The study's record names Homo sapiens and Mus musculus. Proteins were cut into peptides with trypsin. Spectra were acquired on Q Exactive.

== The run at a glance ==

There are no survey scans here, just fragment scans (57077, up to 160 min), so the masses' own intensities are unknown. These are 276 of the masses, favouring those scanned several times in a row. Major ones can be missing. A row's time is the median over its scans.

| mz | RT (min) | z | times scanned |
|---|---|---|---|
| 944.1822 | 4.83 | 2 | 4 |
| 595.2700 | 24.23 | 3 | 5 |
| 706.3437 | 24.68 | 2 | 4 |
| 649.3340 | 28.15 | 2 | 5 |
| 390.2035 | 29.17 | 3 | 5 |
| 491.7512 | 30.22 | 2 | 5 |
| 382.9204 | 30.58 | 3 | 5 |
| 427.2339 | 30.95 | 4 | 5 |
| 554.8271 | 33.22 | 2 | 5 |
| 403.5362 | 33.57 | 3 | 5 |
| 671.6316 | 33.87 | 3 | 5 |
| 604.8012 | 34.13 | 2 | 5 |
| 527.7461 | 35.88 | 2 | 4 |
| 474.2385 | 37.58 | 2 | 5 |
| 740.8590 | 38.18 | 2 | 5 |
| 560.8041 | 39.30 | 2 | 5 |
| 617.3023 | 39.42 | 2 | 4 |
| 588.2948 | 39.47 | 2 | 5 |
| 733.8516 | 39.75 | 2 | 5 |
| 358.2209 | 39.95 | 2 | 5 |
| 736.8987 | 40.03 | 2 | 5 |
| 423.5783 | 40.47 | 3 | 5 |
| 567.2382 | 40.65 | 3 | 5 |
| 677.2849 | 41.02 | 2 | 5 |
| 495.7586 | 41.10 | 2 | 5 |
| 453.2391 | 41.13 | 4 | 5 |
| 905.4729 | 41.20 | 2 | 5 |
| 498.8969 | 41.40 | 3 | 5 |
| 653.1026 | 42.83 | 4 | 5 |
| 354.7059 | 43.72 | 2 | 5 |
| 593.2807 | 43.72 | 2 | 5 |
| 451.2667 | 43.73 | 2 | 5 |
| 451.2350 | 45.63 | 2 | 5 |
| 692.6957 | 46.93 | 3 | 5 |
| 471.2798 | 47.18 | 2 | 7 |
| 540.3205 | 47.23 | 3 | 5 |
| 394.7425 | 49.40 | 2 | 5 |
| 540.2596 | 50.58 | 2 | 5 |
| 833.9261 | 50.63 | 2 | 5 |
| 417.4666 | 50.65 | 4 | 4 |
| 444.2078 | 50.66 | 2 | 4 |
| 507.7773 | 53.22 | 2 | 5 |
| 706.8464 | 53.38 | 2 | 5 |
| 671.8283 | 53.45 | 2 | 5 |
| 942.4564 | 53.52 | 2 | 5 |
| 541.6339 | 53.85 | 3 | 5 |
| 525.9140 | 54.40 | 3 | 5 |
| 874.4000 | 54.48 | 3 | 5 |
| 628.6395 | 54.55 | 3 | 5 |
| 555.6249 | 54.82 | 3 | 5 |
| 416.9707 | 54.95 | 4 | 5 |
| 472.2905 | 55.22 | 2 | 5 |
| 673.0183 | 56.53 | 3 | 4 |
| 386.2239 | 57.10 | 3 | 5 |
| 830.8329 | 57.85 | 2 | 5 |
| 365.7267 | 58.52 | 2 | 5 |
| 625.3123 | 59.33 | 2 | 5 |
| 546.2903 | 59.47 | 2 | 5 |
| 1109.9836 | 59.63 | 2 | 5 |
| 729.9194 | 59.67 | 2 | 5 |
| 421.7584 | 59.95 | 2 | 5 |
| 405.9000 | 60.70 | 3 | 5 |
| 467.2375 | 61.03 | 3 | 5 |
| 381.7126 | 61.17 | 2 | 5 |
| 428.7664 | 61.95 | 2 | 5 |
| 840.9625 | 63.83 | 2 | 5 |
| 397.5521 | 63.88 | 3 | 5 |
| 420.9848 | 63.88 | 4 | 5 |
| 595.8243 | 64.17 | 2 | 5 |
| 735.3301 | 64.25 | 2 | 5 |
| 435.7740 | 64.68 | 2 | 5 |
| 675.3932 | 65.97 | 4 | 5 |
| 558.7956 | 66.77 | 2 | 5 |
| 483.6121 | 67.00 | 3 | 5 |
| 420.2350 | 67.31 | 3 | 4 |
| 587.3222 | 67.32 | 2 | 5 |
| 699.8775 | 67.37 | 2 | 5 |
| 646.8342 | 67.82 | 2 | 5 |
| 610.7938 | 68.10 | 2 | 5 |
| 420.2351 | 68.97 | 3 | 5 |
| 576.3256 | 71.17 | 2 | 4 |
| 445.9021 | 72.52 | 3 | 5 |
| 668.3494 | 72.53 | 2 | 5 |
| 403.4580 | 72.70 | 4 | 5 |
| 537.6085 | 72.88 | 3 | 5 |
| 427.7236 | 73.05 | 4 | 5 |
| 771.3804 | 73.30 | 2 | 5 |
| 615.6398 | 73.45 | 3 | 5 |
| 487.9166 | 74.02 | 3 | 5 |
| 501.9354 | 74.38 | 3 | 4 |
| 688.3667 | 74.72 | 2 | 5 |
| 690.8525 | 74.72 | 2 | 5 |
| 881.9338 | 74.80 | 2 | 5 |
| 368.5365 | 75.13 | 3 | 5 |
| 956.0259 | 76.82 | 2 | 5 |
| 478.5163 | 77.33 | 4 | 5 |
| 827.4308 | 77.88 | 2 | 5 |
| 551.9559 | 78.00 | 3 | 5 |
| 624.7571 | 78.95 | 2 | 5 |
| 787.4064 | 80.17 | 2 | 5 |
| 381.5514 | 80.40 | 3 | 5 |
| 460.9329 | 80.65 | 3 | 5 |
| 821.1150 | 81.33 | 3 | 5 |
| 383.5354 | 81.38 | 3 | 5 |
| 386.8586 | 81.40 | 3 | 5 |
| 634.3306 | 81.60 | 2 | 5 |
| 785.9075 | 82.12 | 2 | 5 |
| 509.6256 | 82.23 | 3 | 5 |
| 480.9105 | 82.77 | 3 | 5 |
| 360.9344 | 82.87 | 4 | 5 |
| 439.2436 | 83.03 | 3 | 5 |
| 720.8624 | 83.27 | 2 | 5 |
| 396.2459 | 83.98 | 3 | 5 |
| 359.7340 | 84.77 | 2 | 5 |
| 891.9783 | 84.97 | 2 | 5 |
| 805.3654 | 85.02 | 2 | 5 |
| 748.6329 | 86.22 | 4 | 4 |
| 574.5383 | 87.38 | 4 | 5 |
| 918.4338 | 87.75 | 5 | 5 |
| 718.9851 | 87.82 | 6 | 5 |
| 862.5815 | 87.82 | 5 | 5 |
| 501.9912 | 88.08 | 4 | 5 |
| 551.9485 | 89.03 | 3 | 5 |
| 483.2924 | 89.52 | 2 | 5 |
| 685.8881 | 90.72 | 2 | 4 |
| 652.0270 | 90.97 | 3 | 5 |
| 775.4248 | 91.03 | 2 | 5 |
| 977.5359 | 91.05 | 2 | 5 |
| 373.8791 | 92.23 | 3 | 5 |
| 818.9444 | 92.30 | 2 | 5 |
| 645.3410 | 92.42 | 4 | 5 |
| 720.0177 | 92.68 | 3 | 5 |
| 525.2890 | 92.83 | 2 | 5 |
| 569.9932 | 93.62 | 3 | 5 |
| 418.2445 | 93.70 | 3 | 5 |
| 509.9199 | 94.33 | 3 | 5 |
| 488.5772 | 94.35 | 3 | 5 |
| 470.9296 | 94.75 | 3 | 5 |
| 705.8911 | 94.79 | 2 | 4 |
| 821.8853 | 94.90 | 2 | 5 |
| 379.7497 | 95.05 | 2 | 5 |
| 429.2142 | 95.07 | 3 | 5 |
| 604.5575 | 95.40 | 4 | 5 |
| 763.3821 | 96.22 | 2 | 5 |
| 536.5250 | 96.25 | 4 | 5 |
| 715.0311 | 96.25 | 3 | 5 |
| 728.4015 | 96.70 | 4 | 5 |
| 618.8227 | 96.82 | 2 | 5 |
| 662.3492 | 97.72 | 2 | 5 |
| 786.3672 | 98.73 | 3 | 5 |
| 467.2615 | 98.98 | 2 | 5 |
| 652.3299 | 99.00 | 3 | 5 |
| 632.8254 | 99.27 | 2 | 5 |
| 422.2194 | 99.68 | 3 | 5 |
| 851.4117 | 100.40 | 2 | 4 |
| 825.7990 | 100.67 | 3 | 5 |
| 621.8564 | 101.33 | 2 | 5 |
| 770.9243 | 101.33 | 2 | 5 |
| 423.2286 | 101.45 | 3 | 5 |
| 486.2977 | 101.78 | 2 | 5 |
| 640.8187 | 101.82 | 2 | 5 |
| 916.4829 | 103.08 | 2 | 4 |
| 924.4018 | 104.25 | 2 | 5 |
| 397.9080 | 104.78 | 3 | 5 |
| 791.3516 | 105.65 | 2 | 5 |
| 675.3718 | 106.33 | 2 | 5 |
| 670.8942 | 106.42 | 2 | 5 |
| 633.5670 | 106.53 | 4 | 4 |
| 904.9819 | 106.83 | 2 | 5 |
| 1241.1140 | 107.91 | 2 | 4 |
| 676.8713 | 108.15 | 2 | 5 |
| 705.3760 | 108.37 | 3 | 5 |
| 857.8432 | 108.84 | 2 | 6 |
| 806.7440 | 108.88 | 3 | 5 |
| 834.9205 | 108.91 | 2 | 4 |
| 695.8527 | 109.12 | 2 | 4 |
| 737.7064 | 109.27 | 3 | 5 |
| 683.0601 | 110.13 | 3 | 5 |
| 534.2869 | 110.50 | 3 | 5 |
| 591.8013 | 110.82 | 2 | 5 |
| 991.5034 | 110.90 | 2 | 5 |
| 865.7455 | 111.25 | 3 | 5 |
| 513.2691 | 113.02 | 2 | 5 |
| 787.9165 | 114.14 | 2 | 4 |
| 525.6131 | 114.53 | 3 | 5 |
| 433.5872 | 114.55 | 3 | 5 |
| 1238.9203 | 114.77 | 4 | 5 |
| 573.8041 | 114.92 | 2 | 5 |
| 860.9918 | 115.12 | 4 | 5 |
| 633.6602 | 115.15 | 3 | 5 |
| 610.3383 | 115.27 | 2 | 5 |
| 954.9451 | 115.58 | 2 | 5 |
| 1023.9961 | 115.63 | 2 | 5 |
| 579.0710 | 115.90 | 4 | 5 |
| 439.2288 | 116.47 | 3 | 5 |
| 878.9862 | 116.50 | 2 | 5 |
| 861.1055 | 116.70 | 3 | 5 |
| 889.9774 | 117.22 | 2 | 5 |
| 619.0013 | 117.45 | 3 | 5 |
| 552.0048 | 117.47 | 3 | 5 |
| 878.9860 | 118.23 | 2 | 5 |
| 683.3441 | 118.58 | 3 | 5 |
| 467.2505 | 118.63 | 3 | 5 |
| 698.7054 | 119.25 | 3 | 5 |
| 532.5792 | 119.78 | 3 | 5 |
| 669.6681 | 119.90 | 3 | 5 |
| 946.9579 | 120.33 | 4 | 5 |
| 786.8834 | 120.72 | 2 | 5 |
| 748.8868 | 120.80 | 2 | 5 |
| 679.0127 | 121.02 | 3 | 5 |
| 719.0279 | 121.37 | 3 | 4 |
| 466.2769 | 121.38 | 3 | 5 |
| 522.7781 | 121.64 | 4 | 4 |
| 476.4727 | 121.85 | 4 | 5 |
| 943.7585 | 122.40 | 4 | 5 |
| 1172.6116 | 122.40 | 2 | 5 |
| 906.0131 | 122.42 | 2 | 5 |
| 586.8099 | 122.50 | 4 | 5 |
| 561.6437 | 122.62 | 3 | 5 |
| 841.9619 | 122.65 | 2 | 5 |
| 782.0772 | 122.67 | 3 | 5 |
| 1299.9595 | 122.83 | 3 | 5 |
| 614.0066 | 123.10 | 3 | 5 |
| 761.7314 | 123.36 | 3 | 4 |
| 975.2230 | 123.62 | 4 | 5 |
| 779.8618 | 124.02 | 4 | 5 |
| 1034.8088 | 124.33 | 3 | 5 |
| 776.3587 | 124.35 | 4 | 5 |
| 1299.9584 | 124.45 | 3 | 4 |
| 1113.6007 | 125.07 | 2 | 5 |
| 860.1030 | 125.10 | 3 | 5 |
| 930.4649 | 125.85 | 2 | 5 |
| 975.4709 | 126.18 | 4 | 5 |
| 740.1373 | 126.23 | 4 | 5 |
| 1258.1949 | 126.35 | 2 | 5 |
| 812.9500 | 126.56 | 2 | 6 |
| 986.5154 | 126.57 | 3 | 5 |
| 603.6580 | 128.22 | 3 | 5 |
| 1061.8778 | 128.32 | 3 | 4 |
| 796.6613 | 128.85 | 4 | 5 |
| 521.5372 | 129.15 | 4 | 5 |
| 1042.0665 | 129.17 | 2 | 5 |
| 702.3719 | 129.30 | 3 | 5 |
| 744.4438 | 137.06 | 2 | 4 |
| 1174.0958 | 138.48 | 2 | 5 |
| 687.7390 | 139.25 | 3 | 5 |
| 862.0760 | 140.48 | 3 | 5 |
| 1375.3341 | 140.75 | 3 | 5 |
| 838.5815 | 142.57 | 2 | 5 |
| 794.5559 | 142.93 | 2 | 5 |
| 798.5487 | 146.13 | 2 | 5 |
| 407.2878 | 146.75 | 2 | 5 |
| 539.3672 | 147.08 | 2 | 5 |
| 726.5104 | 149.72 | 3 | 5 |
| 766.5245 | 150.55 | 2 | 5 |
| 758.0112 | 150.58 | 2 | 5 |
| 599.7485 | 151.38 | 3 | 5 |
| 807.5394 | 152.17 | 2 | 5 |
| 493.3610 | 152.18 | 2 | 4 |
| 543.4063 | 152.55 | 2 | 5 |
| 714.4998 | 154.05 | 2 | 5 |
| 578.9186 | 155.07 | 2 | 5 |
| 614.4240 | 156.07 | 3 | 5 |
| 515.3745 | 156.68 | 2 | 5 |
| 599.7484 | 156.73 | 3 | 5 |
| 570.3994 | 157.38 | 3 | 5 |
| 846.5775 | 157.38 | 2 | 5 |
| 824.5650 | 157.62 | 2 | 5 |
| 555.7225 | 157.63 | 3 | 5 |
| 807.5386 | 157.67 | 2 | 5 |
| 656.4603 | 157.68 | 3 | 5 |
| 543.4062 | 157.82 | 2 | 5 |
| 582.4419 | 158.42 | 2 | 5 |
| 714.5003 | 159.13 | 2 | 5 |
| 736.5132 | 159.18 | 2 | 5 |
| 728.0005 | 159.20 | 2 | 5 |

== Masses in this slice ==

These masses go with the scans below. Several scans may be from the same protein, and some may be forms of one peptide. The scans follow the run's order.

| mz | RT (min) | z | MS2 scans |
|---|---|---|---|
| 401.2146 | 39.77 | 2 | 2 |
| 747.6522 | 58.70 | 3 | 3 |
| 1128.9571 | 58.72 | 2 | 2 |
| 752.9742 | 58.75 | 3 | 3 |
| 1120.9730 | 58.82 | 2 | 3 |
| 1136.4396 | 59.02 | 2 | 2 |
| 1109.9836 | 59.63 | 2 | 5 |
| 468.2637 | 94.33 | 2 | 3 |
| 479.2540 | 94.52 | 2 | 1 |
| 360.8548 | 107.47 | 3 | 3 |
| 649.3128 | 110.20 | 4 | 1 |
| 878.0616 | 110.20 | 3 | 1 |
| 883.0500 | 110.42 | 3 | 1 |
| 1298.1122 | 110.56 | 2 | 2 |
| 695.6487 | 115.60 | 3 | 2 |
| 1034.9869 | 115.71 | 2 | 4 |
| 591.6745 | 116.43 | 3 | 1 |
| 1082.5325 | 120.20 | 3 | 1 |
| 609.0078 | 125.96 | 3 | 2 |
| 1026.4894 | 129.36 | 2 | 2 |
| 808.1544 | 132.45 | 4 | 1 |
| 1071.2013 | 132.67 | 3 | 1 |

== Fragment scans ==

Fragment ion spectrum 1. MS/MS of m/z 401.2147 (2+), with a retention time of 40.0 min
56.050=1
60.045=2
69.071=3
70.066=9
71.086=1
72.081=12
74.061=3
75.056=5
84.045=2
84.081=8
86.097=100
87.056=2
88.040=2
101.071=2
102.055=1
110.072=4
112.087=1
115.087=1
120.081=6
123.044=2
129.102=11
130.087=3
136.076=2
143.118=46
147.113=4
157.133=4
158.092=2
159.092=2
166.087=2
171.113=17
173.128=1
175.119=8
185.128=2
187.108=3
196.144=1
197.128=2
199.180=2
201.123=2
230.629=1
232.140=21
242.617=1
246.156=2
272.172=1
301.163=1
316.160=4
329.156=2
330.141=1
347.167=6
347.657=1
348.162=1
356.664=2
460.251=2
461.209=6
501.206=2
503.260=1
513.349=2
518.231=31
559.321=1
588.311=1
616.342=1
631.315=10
Peak identities:
* 175.119 = y1
* 232.140 = y2
* 347.167 = y3
* 461.209 = y4
* 518.231 = y5
* 631.315 = y6
* 316.160 = y6²⁺
* 171.113 = b2
* 158.092 = y1-NH3
* 329.156 = y3-H2O
* 330.141 = y3-NH3
* 501.206 = y5-NH3
* 143.118 = a2
* 86.097 = imm(L/I)
* 87.056 = imm(N)
* 88.040 = imm(D)
* 112.087 = imm(R-NH3)
Candidates, best first:
  GIIGNDGR (high, 99%)

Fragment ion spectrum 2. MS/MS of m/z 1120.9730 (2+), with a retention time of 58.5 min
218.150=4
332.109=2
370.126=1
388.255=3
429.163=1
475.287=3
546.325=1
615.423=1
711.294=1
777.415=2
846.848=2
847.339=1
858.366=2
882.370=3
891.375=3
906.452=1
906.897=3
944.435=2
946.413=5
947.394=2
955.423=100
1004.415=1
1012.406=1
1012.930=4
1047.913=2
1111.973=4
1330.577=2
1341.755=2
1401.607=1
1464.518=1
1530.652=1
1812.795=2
Peak identities:
* 218.150 = y2
* 388.255 = y4
* 475.287 = y5
* 546.325 = y6
* 777.415 = y9
* 906.452 = y10
* 1330.577 = y14
* 1401.607 = y15
* 1530.652 = y16
* 858.366 = y18²⁺
* 1812.795 = y19
* 906.897 = y19²⁺
* 955.423 = y20²⁺
* 1012.930 = y21²⁺
* 332.109 = b3
* 429.163 = b4
* 711.294 = b7
* 946.413 = y20-H2O²⁺
* 1004.415 = y21-NH3²⁺
* 1111.973 = precursor-H2O²⁺
Candidates, best first:
  SEDPPGQEAGSEEEGSSASGLAK with a sodium ion in place of a proton (+21.982 Da); the site is not settled (fairly high, 90%)

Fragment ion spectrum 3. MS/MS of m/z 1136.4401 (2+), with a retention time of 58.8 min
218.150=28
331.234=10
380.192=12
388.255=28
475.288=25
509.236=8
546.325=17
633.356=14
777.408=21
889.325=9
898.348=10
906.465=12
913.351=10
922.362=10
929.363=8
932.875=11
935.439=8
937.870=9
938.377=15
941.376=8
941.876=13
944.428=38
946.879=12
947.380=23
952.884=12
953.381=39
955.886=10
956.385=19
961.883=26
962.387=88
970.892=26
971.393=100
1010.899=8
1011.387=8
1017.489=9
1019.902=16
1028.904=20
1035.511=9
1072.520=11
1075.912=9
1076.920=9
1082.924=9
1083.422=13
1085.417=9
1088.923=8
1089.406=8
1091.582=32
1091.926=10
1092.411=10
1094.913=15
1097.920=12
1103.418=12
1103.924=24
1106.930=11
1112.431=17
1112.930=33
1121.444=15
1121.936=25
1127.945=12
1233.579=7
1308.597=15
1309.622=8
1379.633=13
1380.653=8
Compared with scan 2, this peptide measures about 30.93 Da heavier. The peaks in common include scan 2's y2, y4, y5, y6, y9 and y10. Shifted by that mass, divided by the ion's charge: scan 2's y19²⁺ to 922.362, y20²⁺ to 970.892.
Peak identities:
* 218.150 = y2
* 331.234 = y3
* 388.255 = y4
* 475.288 = y5
* 546.325 = y6
* 633.356 = y7
* 777.408 = y9
* 906.465 = y10
* 1308.597 = y14
* 1379.633 = y15
* 922.362 = y19²⁺
* 970.892 = y20²⁺
* 1017.489 = y11-H2O
* 913.351 = y19-H2O²⁺
* 961.883 = y20-H2O²⁺
* 962.387 = y20-NH3²⁺
* 1019.902 = y21-NH3²⁺
* 380.192 = int(PPGQ)
Candidates, best first:
  SEDPPGQEAGSEEEGSSASGLAK with an iron(III) ion in place of three protons (+52.911 Da); the site is not settled (fairly high, 90%)

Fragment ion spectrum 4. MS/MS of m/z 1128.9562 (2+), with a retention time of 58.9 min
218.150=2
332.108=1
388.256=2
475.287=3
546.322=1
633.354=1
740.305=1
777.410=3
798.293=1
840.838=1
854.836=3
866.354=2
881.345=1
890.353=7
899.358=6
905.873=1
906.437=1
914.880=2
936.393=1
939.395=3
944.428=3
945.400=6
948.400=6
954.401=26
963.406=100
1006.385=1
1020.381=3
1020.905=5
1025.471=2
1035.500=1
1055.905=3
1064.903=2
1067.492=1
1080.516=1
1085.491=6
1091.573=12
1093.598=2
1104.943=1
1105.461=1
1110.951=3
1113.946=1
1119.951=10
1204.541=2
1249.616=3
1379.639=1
Relative to scan 3, this peptide measures about 14.97 Da lighter. Recurring here: that scan's y2, y4, y5, y6, y7 and y9. Moved by the same mass, divided by the ion's charge: scan 3's y19²⁺ to 914.880, y20²⁺ to 963.406.
Peak identities:
* 218.150 = y2
* 388.256 = y4
* 475.287 = y5
* 546.322 = y6
* 633.354 = y7
* 777.410 = y9
* 1035.500 = y11
* 866.354 = y18²⁺
* 914.880 = y19²⁺
* 963.406 = y20²⁺
* 332.108 = b3
* 905.873 = y19-H2O²⁺
* 954.401 = y20-H2O²⁺
* 1119.951 = precursor-H2O²⁺
Candidates, best first:
  SEDPPGQEAGSEEEGSSASGLAK with a calcium ion in place of two protons (+37.947 Da); the site is not settled (fairly high, 90%)

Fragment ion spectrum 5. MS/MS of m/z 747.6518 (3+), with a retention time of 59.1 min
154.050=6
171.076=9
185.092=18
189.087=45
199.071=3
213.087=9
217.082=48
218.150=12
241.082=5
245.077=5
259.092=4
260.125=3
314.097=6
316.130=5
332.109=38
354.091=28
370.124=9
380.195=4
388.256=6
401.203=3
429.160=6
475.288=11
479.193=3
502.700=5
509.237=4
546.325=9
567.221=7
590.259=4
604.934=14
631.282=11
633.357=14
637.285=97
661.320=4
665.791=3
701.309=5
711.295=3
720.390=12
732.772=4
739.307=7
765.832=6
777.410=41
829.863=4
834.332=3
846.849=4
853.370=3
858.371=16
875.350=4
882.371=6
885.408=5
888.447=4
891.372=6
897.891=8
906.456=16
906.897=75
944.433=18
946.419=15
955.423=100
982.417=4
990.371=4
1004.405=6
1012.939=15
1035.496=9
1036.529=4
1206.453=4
Peak identities: nothing assigned
Candidates, best first: not identified

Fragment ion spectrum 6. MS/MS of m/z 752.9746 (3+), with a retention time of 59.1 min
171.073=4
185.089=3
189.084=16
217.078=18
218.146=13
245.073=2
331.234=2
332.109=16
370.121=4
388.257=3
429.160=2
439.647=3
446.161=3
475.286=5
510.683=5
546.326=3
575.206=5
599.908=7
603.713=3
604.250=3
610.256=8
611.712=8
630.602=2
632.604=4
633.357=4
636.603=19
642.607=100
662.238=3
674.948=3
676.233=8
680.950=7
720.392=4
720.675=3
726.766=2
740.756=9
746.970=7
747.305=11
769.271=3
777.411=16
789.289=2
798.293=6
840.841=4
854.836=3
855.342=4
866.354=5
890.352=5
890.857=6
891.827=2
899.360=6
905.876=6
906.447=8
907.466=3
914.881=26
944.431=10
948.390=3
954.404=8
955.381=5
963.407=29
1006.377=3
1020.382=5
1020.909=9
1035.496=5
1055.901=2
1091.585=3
The same neutral mass as scan 4, in a different charge state and at about the same time. A modification may sit on another residue here, which would move the fragments between the two sites. Shared peaks include scan 4's y5, y6, y7, y9, y11, y18²⁺, y19²⁺ and y20²⁺.
Peak identities:
* 218.146 = y2
* 331.234 = y3
* 388.257 = y4
* 475.286 = y5
* 546.326 = y6
* 633.357 = y7
* 720.392 = y8
* 777.411 = y9
* 906.447 = y10
* 1035.496 = y11
* 866.354 = y18²⁺
* 914.881 = y19²⁺
* 963.407 = y20²⁺
* 642.607 = y20³⁺
* 1020.909 = y21²⁺
* 680.950 = y21³⁺
* 217.078 = b2
* 332.109 = b3
* 429.160 = b4
* 905.876 = y19-H2O²⁺
* 954.404 = y20-H2O²⁺
* 189.084 = a2
* 746.970 = precursor-H2O³⁺
* 747.305 = precursor-NH3³⁺
Candidates, best first:
  SEDPPGQEAGSEEEGSSASGLAK with a calcium ion in place of two protons (+37.947 Da) (unlocalised) (fairly high, 90%)

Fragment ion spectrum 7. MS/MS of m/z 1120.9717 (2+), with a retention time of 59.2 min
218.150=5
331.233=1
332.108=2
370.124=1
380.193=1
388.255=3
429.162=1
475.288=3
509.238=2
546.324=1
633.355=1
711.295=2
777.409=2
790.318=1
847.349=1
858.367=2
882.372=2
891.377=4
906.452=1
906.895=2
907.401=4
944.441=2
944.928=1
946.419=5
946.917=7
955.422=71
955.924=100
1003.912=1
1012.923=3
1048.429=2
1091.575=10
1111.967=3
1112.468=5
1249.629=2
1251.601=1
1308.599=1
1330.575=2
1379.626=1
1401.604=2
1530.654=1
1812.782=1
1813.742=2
Same precursor as scan 2. The peaks in common include scan 2's y10, y14, y15, y16, y18²⁺, y19, y19²⁺ and y20²⁺.
Peak identities:
* 218.150 = y2
* 331.233 = y3
* 388.255 = y4
* 475.288 = y5
* 546.324 = y6
* 633.355 = y7
* 777.409 = y9
* 906.452 = y10
* 1330.575 = y14
* 1401.604 = y15
* 1530.654 = y16
* 858.367 = y18²⁺
* 1812.782 = y19
* 906.895 = y19²⁺
* 955.422 = y20²⁺
* 332.108 = b3
* 429.162 = b4
* 711.295 = b7
* 946.419 = y20-H2O²⁺
* 946.917 = y20-NH3²⁺
* 1111.967 = precursor-H2O²⁺
* 1112.468 = precursor-NH3²⁺
* 380.193 = int(PPGQ)
* 509.238 = int(PPGQE)
* 907.401 = y19²⁺ isotope
* 955.924 = y20²⁺ isotope
Candidates, best first:
  SEDPPGQEAGSEEEGSSASGLAK with a sodium ion in place of a proton (+21.982 Da) (unlocalised) (fairly high, 90%)

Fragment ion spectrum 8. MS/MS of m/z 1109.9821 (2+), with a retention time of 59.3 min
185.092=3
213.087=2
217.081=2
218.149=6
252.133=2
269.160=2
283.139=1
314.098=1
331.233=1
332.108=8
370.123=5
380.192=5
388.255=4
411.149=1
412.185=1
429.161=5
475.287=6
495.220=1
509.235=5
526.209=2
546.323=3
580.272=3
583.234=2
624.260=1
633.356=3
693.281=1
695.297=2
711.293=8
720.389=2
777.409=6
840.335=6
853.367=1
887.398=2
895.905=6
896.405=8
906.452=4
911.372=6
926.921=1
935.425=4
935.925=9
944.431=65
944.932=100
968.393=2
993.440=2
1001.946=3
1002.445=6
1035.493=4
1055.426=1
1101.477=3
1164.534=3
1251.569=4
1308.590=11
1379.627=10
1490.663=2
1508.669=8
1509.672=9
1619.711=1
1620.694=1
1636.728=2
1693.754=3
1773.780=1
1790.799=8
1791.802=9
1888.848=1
Relative to scan 7, the neutral mass is about 21.98 Da lighter. Recurring here: that scan's y2, y3, y4, y5, y6, y7, y9 and y10. Moved by the same mass, divided by the ion's charge: that scan's y14 to 1308.590, y15 to 1379.627, y16 to 1508.669, y19 to 1790.799, y19²⁺ to 895.905.
Peak identities:
* 218.149 = y2
* 331.233 = y3
* 388.255 = y4
* 475.287 = y5
* 546.323 = y6
* 633.356 = y7
* 720.389 = y8
* 777.409 = y9
* 906.452 = y10
* 1035.493 = y11
* 1164.534 = y12
* 1251.569 = y13
* 1308.590 = y14
* 1379.627 = y15
* 1508.669 = y16
* 1636.728 = y17
* 1693.754 = y18
* 1790.799 = y19
* 895.905 = y19²⁺
* 944.431 = y20²⁺
* 1001.946 = y21²⁺
* 217.081 = b2
* 332.108 = b3
* 429.161 = b4
* 526.209 = b5
* 583.234 = b6
* 711.293 = b7
* 840.335 = b8
* 911.372 = b9
* 968.393 = b10
* 1055.426 = b11
* 1490.663 = y16-H2O
* 1619.711 = y17-NH3
* 1773.780 = y19-NH3
* 887.398 = y19-NH3²⁺
* 935.425 = y20-H2O²⁺
* 935.925 = y20-NH3²⁺
* 314.098 = b3-H2O
* 411.149 = b4-H2O
* 693.281 = b7-H2O
* 1101.477 = precursor-NH3²⁺
* 185.092 = int(DP-CO)
* 213.087 = int(DP)
* 252.133 = int(PPG)
* 283.139 = int(PGQ)
* 380.192 = int(PPGQ)
* 509.235 = int(PPGQE)
* 580.272 = int(PPGQEA)
* 896.405 = y19²⁺ isotope
* 944.932 = y20²⁺ isotope
* 1002.445 = y21²⁺ isotope
* 1509.672 = y16 isotope
* 1791.802 = y19 isotope
Candidates, best first:
  SEDPPGQEAGSEEEGSSASGLAK (high, 99%)

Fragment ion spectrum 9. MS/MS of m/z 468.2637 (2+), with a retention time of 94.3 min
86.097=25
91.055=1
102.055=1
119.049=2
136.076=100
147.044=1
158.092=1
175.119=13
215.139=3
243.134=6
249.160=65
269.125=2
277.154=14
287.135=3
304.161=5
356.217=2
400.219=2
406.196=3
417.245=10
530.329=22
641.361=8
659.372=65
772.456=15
Peak identities:
* 175.119 = y1
* 304.161 = y2
* 417.245 = y3
* 530.329 = y4
* 659.372 = y5
* 772.456 = y6
* 277.154 = b2
* 406.196 = b3
* 158.092 = y1-NH3
* 287.135 = y2-NH3
* 400.219 = y3-NH3
* 641.361 = y5-H2O
* 249.160 = a2
* 215.139 = int(LE-CO)
* 243.134 = int(LE)
* 356.217 = int(LEL)
* 86.097 = imm(L/I)
* 102.055 = imm(E)
* 136.076 = imm(Y)
Candidates, best first:
  YLELLER (high, 99%)

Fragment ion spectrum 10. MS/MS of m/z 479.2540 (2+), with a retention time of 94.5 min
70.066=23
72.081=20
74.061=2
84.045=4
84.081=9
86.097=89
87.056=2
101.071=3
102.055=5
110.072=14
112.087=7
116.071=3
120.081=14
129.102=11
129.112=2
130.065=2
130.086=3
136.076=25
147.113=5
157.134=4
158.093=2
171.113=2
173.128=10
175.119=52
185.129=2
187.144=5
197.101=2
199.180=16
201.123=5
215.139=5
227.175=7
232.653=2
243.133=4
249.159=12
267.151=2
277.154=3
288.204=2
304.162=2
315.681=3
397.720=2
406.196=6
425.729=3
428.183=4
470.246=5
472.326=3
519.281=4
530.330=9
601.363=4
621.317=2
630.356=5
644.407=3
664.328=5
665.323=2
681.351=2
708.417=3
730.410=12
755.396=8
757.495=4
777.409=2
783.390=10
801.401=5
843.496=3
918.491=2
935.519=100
Compared with scan 9, this peptide measures about 21.98 Da heavier. The peaks in common include scan 9's b2, y1, y2 and y4. Shifted by that mass: scan 9's b3 to 428.183, y5 to 681.351.
Peak identities:
* 175.119 = y1
* 304.162 = y2
* 530.330 = y4
* 681.351 = y5
* 397.720 = y6²⁺
* 277.154 = b2
* 428.183 = b3
* 783.390 = b6
* 158.093 = y1-NH3
* 664.328 = y5-NH3
* 777.409 = y6-NH3
* 249.159 = a2
* 755.396 = a6
* 470.246 = precursor-H2O²⁺
* 84.045 = imm(E-H2O)
* 86.097 = imm(L/I)
* 102.055 = imm(E)
* 112.087 = imm(R-NH3)
* 129.112 = imm(R)
* 136.076 = imm(Y)
Candidates, best first:
  YLELLER and a sodium ion in place of a proton (+21.982 Da), position not fixed by the fragments (fairly high, 90%)

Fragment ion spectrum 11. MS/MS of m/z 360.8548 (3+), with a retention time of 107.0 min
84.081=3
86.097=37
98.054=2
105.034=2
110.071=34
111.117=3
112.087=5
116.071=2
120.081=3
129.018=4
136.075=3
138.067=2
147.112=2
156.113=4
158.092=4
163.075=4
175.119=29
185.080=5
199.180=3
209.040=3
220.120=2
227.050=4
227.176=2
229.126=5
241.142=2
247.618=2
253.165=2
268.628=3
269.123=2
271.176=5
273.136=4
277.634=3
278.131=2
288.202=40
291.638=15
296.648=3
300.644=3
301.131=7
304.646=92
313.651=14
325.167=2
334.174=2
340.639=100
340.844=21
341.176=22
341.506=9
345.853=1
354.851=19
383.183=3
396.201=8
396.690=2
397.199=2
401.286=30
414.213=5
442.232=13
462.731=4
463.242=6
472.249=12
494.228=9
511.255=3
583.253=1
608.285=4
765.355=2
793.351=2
Peak identities:
* 175.119 = y1
* 288.202 = y2
* 401.286 = y3
* 277.634 = y4²⁺
* 334.174 = y5²⁺
* 472.249 = y7²⁺
* 301.131 = b2
* 414.213 = b3
* 340.639 = b5²⁺
* 793.351 = b6
* 158.092 = y1-NH3
* 271.176 = y2-NH3
* 268.628 = y4-H2O²⁺
* 269.123 = y4-NH3²⁺
* 325.167 = y5-H2O²⁺
* 463.242 = y7-H2O²⁺
* 396.201 = b3-H2O
* 273.136 = a2
* 765.355 = a6
* 354.851 = precursor-H2O³⁺
* 199.180 = int(IL-CO)
* 227.176 = int(IL)
* 86.097 = imm(L/I)
* 110.071 = imm(H)
* 112.087 = imm(R-NH3)
* 136.075 = imm(Y)
Candidates, best first:
  HYILDLLR with a calcium ion in place of two protons (+37.947 Da) (unlocalised) (fairly high, 90%)

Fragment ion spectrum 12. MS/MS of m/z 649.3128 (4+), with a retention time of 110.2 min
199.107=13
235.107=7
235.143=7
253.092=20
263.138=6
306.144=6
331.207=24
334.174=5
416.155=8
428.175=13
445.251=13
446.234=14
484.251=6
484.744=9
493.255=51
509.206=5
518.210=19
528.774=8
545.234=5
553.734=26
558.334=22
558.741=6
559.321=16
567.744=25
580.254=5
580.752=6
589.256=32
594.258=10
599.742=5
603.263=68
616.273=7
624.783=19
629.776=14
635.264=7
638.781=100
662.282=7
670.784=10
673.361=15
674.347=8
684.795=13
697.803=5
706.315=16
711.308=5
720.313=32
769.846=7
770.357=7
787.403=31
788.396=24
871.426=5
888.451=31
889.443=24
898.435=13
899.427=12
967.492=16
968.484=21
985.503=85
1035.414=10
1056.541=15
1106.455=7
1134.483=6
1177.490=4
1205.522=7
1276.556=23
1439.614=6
Peak identities:
* 331.207 = y3
* 445.251 = y4
* 558.334 = y5
* 673.361 = y6
* 787.403 = y7
* 888.451 = y8
* 985.503 = y9
* 493.255 = y9²⁺
* 1056.541 = y10
* 528.774 = y10²⁺
* 968.484 = y19²⁺
* 253.092 = b2
* 416.155 = b3
* 1035.414 = b9
* 518.210 = b9²⁺
* 1134.483 = b10
* 567.744 = b10²⁺
* 1205.522 = b11
* 603.263 = b11²⁺
* 1276.556 = b12
* 638.781 = b12²⁺
* 1439.614 = b13
* 720.313 = b13²⁺
* 769.846 = b14²⁺
* 871.426 = y8-NH3
* 967.492 = y9-H2O
* 484.251 = y9-H2O²⁺
* 484.744 = y9-NH3²⁺
* 509.206 = b9-H2O²⁺
* 558.741 = b10-H2O²⁺
* 594.258 = b11-H2O²⁺
* 629.776 = b12-H2O²⁺
* 711.308 = b13-H2O²⁺
* 199.107 = int(PT)
* 235.107 = int(AY)
* 235.143 = int(YV-CO)
* 263.138 = int(YV)
* 306.144 = int(AAY)
* 334.174 = int(AYV)
* 428.175 = int(PTND)
Candidates, best first:
  DHYKDFGGDVAAYVAPTNDLNGVR (high, 99%)

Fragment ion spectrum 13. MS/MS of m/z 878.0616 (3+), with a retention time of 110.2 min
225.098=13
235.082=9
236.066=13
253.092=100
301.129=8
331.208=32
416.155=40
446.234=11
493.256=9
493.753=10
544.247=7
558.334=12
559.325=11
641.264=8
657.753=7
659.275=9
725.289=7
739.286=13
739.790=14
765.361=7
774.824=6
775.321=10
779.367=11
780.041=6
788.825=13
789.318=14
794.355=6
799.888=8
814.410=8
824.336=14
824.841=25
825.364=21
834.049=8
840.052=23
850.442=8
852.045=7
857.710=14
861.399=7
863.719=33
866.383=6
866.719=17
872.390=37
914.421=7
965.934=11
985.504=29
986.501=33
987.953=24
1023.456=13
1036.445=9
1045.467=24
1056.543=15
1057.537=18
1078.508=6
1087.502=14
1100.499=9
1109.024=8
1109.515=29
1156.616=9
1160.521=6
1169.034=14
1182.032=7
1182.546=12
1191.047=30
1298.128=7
Peak identities:
* 331.208 = y3
* 558.334 = y5
* 985.504 = y9
* 493.256 = y9²⁺
* 1056.543 = y10
* 1109.024 = y21²⁺
* 253.092 = b2
* 416.155 = b3
* 544.247 = b4
* 659.275 = b5
* 657.753 = b12²⁺
* 739.286 = b13²⁺
* 788.825 = b14²⁺
* 824.336 = b15²⁺
* 1036.445 = y20-NH3²⁺
* 1100.499 = y21-NH3²⁺
* 1182.032 = y22-NH3²⁺
* 235.082 = b2-H2O
* 641.264 = b5-H2O
* 789.318 = b6-NH3
* 225.098 = a2
* 872.390 = precursor-NH3³⁺
* 301.129 = int(HY)
* 493.753 = y9²⁺ isotope
* 739.790 = b13²⁺ isotope
* 824.841 = b15²⁺ isotope
* 986.501 = y9 isotope
* 1057.537 = y10 isotope
Candidates, best first:
  DHYKDFGGDVAAYVAPTNDLNGVR plus a calcium ion in place of two protons (+37.947 Da), site not determined (low, 40%)

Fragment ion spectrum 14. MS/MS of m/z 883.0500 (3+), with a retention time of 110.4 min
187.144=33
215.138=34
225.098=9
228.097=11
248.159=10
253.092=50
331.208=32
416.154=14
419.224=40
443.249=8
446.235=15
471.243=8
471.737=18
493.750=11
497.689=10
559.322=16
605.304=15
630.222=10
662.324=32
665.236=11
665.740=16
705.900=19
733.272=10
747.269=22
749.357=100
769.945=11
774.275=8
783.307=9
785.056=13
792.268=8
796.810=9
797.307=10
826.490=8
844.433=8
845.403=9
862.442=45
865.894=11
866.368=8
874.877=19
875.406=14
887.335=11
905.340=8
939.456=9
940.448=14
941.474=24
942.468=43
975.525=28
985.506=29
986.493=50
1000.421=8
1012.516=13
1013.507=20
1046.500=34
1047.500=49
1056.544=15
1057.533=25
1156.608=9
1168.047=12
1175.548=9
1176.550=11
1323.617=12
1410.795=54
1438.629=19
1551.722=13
Peak identities:
* 331.208 = y3
* 985.506 = y9
* 1056.544 = y10
* 253.092 = b2
* 416.154 = b3
* 665.236 = b12²⁺
* 225.098 = a2
* 665.740 = b12²⁺ isotope
Candidates, best first:
  DHYKDFGGDVAAYVAPTNDLNGVR + an iron(III) ion in place of three protons (+52.911 Da) (site open) (low, 40%)

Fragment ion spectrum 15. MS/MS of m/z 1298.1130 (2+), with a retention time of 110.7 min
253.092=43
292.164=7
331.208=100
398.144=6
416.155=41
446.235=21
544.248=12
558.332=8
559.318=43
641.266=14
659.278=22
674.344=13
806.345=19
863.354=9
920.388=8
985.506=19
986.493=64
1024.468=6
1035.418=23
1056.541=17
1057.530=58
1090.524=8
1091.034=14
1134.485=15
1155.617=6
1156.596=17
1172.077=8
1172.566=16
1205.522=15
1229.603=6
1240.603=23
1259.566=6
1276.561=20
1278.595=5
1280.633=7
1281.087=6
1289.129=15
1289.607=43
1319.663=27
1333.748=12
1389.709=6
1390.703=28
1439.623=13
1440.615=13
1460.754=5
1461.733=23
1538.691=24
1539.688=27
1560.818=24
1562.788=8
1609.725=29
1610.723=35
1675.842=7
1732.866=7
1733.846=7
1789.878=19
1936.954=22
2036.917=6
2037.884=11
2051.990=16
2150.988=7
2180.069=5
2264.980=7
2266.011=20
Against scan 12, the neutral mass is about 0.99 Da heavier. The peaks in common include that scan's b2, b3, b9, b10, b11, b12, b13 and y3. Shifted by that mass: that scan's y4 to 446.235, y5 to 559.318, y6 to 674.344, y9 to 986.493, y10 to 1057.530.
Peak identities:
* 331.208 = y3
* 446.235 = y4
* 559.318 = y5
* 674.344 = y6
* 986.493 = y9
* 1057.530 = y10
* 1156.596 = y11
* 1319.663 = y12
* 1390.703 = y13
* 1461.733 = y14
* 1560.818 = y15
* 1675.842 = y16
* 1732.866 = y17
* 1789.878 = y18
* 1936.954 = y19
* 2051.990 = y20
* 2180.069 = y21
* 1090.524 = y21²⁺
* 1172.077 = y22²⁺
* 1240.603 = y23²⁺
* 253.092 = b2
* 416.155 = b3
* 544.248 = b4
* 659.278 = b5
* 806.345 = b6
* 863.354 = b7
* 920.388 = b8
* 1035.418 = b9
* 1134.485 = b10
* 1205.522 = b11
* 1276.561 = b12
* 1439.623 = b13
* 1538.691 = b14
* 1609.725 = b15
* 2036.917 = b19
* 2264.980 = b21
* 398.144 = b3-H2O
* 641.266 = b5-H2O
* 1289.129 = precursor-H2O²⁺
* 1289.607 = precursor-NH3²⁺
* 292.164 = int(YK)
* 1091.034 = y21²⁺ isotope
* 1440.615 = b13 isotope
* 1539.688 = b14 isotope
* 1610.723 = b15 isotope
Candidates, best first:
  DHYKDFGGDVAAYVAPTNDLN[+0.9840]GVR (high, 99%)

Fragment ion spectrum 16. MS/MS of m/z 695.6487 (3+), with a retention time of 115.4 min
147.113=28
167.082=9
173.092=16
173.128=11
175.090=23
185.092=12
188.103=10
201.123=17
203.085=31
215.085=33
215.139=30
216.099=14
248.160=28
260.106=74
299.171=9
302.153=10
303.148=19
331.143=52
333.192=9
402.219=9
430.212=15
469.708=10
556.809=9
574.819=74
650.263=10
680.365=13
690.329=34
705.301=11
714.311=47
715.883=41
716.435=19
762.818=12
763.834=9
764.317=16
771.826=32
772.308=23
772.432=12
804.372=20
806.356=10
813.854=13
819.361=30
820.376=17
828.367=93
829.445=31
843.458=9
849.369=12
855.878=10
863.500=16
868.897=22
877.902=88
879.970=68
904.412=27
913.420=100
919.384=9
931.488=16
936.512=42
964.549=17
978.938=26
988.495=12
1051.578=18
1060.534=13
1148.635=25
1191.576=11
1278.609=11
Peak identities:
* 147.113 = y1
* 248.160 = y2
* 690.329 = y6
* 804.372 = y7
* 988.495 = y9
* 771.826 = y14²⁺
* 828.367 = y15²⁺
* 877.902 = y16²⁺
* 913.420 = y17²⁺
* 978.938 = y18²⁺
* 260.106 = b3
* 331.143 = b4
* 430.212 = b5
* 762.818 = y14-H2O²⁺
* 819.361 = y15-H2O²⁺
* 868.897 = y16-H2O²⁺
* 904.412 = y17-H2O²⁺
* 303.148 = a4
* 402.219 = a5
* 167.082 = int(PS-H2O)
* 175.090 = int(AM-CO)
* 185.092 = int(PS)
* 203.085 = int(AM)
* 299.171 = int(AIN)
* 302.153 = int(MAV)
Candidates, best first:
  GAMAVIDGNVMAINPSEETK + a calcium ion in place of two protons (+37.947 Da) (site open) (fairly high, 90%)

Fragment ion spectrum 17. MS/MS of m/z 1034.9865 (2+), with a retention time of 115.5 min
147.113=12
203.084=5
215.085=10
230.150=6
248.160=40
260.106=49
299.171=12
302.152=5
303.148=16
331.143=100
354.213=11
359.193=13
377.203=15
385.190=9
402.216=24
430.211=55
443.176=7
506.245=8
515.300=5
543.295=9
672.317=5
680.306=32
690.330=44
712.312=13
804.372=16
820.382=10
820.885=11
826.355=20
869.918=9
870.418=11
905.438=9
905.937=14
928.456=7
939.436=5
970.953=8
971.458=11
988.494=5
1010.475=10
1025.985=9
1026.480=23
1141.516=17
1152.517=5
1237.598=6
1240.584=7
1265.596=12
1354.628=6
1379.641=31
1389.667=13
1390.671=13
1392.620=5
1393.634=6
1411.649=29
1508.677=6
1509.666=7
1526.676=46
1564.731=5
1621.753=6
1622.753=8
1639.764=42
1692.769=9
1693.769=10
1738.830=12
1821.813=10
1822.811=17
Peak identities: nothing assigned
Candidates, best first: no confident match

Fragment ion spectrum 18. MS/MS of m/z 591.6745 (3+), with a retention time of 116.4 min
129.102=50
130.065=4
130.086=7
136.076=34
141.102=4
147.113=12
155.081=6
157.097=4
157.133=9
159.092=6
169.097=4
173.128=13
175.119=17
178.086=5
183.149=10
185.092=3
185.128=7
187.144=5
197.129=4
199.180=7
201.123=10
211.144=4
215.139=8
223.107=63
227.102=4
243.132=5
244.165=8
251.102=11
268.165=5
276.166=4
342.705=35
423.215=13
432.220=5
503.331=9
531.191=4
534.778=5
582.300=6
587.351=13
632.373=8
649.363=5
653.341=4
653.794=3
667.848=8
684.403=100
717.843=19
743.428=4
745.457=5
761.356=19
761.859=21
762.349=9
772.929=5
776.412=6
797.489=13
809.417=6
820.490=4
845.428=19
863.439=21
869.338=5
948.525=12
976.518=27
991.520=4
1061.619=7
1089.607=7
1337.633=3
Peak identities:
* 175.119 = y1
* 587.351 = y5
* 684.403 = y6
* 342.705 = y6²⁺
* 797.489 = y7
* 776.412 = b7
* 863.439 = b8
* 432.220 = b8²⁺
* 976.518 = b9
* 1089.607 = b10
* 845.428 = b8-H2O
* 423.215 = b8-H2O²⁺
* 948.525 = a9
* 155.081 = int(PG)
* 173.128 = int(VT-CO)
* 183.149 = int(IP-CO)
* 201.123 = int(VT)
* 211.144 = int(IP)
* 215.139 = int(LE-CO)
* 243.132 = int(LE)
* 268.165 = int(IPG)
* 136.076 = imm(Y)
Candidates, best first:
  GYRVTAQSIIPGILER (fairly high, 90%)

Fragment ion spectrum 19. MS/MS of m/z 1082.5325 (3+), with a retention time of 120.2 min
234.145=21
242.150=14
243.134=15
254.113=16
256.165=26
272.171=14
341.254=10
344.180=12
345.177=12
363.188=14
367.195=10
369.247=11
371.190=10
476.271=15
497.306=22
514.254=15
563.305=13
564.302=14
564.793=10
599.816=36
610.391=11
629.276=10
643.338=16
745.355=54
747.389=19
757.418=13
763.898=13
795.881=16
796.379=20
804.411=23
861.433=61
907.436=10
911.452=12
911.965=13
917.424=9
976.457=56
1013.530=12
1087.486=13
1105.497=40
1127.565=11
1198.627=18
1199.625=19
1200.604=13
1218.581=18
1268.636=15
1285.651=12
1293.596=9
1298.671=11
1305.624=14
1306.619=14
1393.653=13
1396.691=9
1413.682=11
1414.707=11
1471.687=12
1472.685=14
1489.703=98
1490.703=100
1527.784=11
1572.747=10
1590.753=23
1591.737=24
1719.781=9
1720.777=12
Peak identities:
* 234.145 = y2
* 363.188 = y3
* 476.271 = y4
* 563.305 = y5
* 747.389 = y7
* 804.411 = y8
* 861.433 = y9
* 976.457 = y10
* 1105.497 = y11
* 1218.581 = y12
* 1305.624 = y13
* 1489.703 = y15
* 745.355 = y15²⁺
* 1590.753 = y16
* 795.881 = y16²⁺
* 1719.781 = y17
* 256.165 = b3
* 369.247 = b4
* 497.306 = b5
* 610.391 = b6
* 757.418 = b7
* 1013.530 = b9
* 1198.627 = b11
* 1285.651 = b12
* 345.177 = y3-H2O
* 1087.486 = y11-H2O
* 1471.687 = y15-H2O
* 1472.685 = y15-NH3
* 1572.747 = y16-H2O
* 1268.636 = b12-NH3
* 1396.691 = b13-NH3
* 341.254 = a4
* 242.150 = int(LQ)
* 243.134 = int(LE)
* 344.180 = int(LET)
* 371.190 = int(QLE)
* 514.254 = int(PSSLE)
* 629.276 = int(PSSLEN[+0.9840])
* 796.379 = y16²⁺ isotope
* 1199.625 = b11 isotope
* 1306.619 = y13 isotope
* 1490.703 = y15 isotope
* 1720.777 = y17 isotope
Candidates, best first:
  LAALQLM[+15.9949]QQNASQLETPSSLEN[+0.9840]GGPSSLESK (high, 99%)

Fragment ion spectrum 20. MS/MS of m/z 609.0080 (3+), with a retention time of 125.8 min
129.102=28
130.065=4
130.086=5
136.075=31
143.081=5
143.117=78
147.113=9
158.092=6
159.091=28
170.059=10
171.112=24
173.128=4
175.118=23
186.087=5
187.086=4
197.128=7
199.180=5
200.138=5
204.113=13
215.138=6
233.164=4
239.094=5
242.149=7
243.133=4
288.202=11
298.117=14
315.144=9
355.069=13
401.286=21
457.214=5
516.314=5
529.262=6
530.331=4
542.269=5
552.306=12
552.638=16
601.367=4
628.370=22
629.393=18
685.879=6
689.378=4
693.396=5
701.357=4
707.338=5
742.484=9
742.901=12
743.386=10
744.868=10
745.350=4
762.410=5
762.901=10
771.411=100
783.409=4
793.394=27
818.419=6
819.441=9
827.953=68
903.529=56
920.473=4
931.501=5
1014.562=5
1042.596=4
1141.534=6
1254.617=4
Relative to scan 1, the neutral mass is about 1023.59 Da heavier. Shared peaks include that scan's b2 and y1. Moved by the same mass, divided by the ion's charge: that scan's y6²⁺ to 827.953 (y14²⁺ here).
Peak identities:
* 175.118 = y1
* 288.202 = y2
* 401.286 = y3
* 516.314 = y4
* 629.393 = y5
* 742.484 = y6
* 1042.596 = y8
* 628.370 = y10²⁺
* 685.879 = y11²⁺
* 742.901 = y12²⁺
* 771.411 = y13²⁺
* 827.953 = y14²⁺
* 552.306 = y14³⁺
* 171.112 = b2
* 783.409 = b8
* 920.473 = b9
* 542.269 = b10²⁺
* 158.092 = y1-NH3
* 762.410 = y13-H2O²⁺
* 762.901 = y13-NH3²⁺
* 819.441 = y14-NH3²⁺
* 143.117 = a2
* 136.075 = imm(Y)
* 552.638 = y14³⁺ isotope
Candidates, best first:
  GIIGNDGRHYILDLLR (high, 99%)

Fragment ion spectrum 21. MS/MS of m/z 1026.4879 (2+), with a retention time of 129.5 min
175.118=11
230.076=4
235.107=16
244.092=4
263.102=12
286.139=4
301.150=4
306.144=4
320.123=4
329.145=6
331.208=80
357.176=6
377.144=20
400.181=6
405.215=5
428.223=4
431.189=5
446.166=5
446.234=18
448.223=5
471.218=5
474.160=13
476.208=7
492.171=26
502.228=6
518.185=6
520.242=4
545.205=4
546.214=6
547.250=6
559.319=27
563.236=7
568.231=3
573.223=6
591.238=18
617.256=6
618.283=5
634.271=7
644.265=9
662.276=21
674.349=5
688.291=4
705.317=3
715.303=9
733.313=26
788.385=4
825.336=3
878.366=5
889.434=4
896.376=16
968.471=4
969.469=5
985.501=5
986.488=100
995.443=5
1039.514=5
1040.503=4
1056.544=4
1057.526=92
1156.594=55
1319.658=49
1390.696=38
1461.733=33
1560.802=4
Compared with scan 15, the neutral mass is about 543.25 Da lighter. Recurring here: that scan's y6, y9, y10, y11, y12, y13, y14 and y15. Shifted by that mass: that scan's b6 to 263.102 (b2 here), b8 to 377.144 (b4 here), b9 to 492.171 (b5 here), b10 to 591.238 (b6 here), b11 to 662.276 (b7 here).
Peak identities:
* 175.118 = y1
* 331.208 = y3
* 446.234 = y4
* 559.319 = y5
* 674.349 = y6
* 788.385 = y7
* 889.434 = y8
* 986.488 = y9
* 1057.526 = y10
* 1156.594 = y11
* 1319.658 = y12
* 1390.696 = y13
* 1461.733 = y14
* 1560.802 = y15
* 263.102 = b2
* 320.123 = b3
* 377.144 = b4
* 492.171 = b5
* 591.238 = b6
* 662.276 = b7
* 733.313 = b8
* 896.376 = b9
* 995.443 = b10
* 428.223 = y4-H2O
* 968.471 = y9-H2O
* 969.469 = y9-NH3
* 1039.514 = y10-H2O
* 1040.503 = y10-NH3
* 474.160 = b5-H2O
* 573.223 = b6-H2O
* 644.265 = b7-H2O
* 715.303 = b8-H2O
* 878.366 = b9-H2O
* 235.107 = a2
* 705.317 = a8
* 230.076 = int(ND)
* 286.139 = int(DVA)
* 306.144 = int(AAY)
* 329.145 = int(GGDV)
* 357.176 = int(DVAA)
* 405.215 = int(VAAY)
Candidates, best first:
  DFGGDVAAYVAPTNDLN[+0.9840]GVR (high, 99%)

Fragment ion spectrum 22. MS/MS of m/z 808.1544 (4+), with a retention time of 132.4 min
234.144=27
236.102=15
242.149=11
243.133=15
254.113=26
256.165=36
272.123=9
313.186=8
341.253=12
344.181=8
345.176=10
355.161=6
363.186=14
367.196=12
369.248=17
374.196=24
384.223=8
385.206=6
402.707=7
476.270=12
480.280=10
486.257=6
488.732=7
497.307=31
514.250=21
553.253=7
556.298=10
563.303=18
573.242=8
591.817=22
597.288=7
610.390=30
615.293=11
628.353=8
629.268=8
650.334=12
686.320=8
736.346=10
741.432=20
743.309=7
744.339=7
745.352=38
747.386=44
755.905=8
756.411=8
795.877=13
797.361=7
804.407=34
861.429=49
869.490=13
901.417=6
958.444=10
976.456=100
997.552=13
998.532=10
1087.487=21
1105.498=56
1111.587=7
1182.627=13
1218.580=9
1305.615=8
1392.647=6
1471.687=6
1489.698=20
Relative to scan 19, this peptide measures about 15.99 Da lighter. Shared peaks include scan 19's y9, y10, y11, y12, y13, y15, y15²⁺ and y16²⁺. Shifted by that mass: that scan's b7 to 741.432, b9 to 997.552, b11 to 1182.627.
Peak identities:
* 234.144 = y2
* 363.186 = y3
* 476.270 = y4
* 563.303 = y5
* 650.334 = y6
* 747.386 = y7
* 374.196 = y7²⁺
* 804.407 = y8
* 402.707 = y8²⁺
* 861.429 = y9
* 976.456 = y10
* 488.732 = y10²⁺
* 1105.498 = y11
* 553.253 = y11²⁺
* 1218.580 = y12
* 1305.615 = y13
* 1392.647 = y14
* 1489.698 = y15
* 745.352 = y15²⁺
* 795.877 = y16²⁺
* 256.165 = b3
* 369.248 = b4
* 497.307 = b5
* 610.390 = b6
* 741.432 = b7
* 869.490 = b8
* 997.552 = b9
* 1111.587 = b10
* 1182.627 = b11
* 345.176 = y3-H2O
* 958.444 = y10-H2O
* 1087.487 = y11-H2O
* 1471.687 = y15-H2O
* 736.346 = y15-H2O²⁺
* 480.280 = b5-NH3
* 341.253 = a4
* 242.149 = int(LQ)
* 243.133 = int(LE)
* 254.113 = int(PSS-H2O)
* 272.123 = int(PSS)
* 313.186 = int(ALQ)
* 344.181 = int(LET)
* 384.223 = int(AALQ)
* 385.206 = int(PSSL)
* 514.250 = int(PSSLE)
Candidates, best first:
  LAALQLMQQNASQLETPSSLEN[+0.9840]GGPSSLESK (high, 99%)

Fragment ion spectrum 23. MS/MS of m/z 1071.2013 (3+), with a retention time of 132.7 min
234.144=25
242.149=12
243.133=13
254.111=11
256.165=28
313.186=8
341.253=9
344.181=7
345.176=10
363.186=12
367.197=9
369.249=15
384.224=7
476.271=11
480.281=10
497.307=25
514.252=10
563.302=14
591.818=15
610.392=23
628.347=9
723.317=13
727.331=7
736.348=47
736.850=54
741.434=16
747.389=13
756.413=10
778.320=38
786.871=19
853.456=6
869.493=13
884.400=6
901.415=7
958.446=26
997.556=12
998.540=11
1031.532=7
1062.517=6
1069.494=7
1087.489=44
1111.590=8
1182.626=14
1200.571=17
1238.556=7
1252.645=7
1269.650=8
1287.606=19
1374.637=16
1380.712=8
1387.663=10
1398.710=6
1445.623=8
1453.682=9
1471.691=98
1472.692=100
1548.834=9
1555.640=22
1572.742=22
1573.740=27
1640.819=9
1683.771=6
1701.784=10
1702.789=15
Compared with scan 22, the neutral mass is about 18.01 Da lighter. The peaks in common include scan 22's b9, b10, b11, y2, y3, y4, y5 and y7. Moved by the same mass: scan 22's y10 to 958.446, y11 to 1087.489, y12 to 1200.571, y13 to 1287.606, y14 to 1374.637.
Peak identities:
* 234.144 = y2
* 363.186 = y3
* 476.271 = y4
* 563.302 = y5
* 747.389 = y7
* 958.446 = y10
* 1087.489 = y11
* 1200.571 = y12
* 1287.606 = y13
* 1374.637 = y14
* 1471.691 = y15
* 736.348 = y15²⁺
* 1572.742 = y16
* 786.871 = y16²⁺
* 1701.784 = y17
* 256.165 = b3
* 369.249 = b4
* 497.307 = b5
* 610.392 = b6
* 741.434 = b7
* 869.493 = b8
* 997.556 = b9
* 1111.590 = b10
* 1182.626 = b11
* 1269.650 = b12
* 345.176 = y3-H2O
* 1453.682 = y15-H2O
* 1683.771 = y17-H2O
* 480.281 = b5-NH3
* 1252.645 = b12-NH3
* 341.253 = a4
* 242.149 = int(LQ)
* 243.133 = int(LE)
* 313.186 = int(ALQ)
* 344.181 = int(LET)
* 384.224 = int(AALQ)
* 514.252 = int(PSSLE)
* 736.850 = y15²⁺ isotope
* 1472.692 = y15 isotope
* 1573.740 = y16 isotope
* 1702.789 = y17 isotope
Candidates, best first:
  LAALQLMQQNASQLETPSSLEN[-17.0265]GGPSSLESK (medium, 70%)

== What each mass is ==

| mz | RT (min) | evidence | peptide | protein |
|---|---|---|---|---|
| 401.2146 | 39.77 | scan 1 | GIIGNDGR | CLUH |
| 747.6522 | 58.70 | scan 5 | unlabelled | - |
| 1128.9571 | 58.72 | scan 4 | SEDPPGQEAGSEEEGSSASGLAK + a calcium ion in place of two protons (+37.947 Da) (site open) | CLUH |
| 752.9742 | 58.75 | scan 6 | SEDPPGQEAGSEEEGSSASGLAK, carrying a calcium ion in place of two protons (+37.947 Da) at an undetermined site | CLUH |
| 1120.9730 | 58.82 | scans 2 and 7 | SEDPPGQEAGSEEEGSSASGLAK and a sodium ion in place of a proton (+21.982 Da), position not fixed by the fragments | CLUH |
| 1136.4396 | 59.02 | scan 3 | SEDPPGQEAGSEEEGSSASGLAK, carrying an iron(III) ion in place of three protons (+52.911 Da) at an undetermined site | CLUH |
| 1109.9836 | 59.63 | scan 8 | SEDPPGQEAGSEEEGSSASGLAK | CLUH |
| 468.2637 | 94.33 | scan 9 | YLELLER | CLUH |
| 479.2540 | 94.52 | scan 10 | YLELLER plus a sodium ion in place of a proton (+21.982 Da), site not determined | CLUH |
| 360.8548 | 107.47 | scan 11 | HYILDLLR and a calcium ion in place of two protons (+37.947 Da), position not fixed by the fragments | CLUH |
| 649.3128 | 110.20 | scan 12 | DHYKDFGGDVAAYVAPTNDLNGVR | CLUH |
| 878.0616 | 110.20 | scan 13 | DHYKDFGGDVAAYVAPTNDLNGVR, carrying a calcium ion in place of two protons (+37.947 Da) at an undetermined site (only a guess) | CLUH, if the peptide is right |
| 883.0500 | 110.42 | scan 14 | DHYKDFGGDVAAYVAPTNDLNGVR with an iron(III) ion in place of three protons (+52.911 Da) (unlocalised) (only a guess) | CLUH, if the peptide is right |
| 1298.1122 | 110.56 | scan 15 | DHYKDFGGDVAAYVAPTNDLN[+0.9840]GVR | CLUH |
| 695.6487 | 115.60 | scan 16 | GAMAVIDGNVMAINPSEETK with a calcium ion in place of two protons (+37.947 Da) (unlocalised) | CLUH |
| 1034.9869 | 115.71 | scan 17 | unlabelled | - |
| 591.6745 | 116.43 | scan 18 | GYRVTAQSIIPGILER | CLUH |
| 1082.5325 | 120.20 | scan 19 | LAALQLM[+15.9949]QQNASQLETPSSLEN[+0.9840]GGPSSLESK | CLUH |
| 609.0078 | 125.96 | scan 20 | GIIGNDGRHYILDLLR | CLUH |
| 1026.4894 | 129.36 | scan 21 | DFGGDVAAYVAPTNDLN[+0.9840]GVR | CLUH |
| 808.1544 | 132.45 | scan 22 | LAALQLMQQNASQLETPSSLEN[+0.9840]GGPSSLESK | CLUH |
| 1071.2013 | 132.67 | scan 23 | LAALQLMQQNASQLETPSSLEN[-17.0265]GGPSSLESK (uncertain) | CLUH, if the peptide is right |

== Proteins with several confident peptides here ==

- Scans 1, 2, 3, 4, 6, 7, 8, 9, 10, 11, 12, 15, 16, 18, 19, 20, 21 and 22: 10 peptides of Clustered mitochondria protein homolog (CLUH, O75153). These scans cover residues 396-415, 434-457, 479-494, 517-523, 553-568 and 623-676 of its 1309 residues. Scans 13, 14 and 23 may belong here too.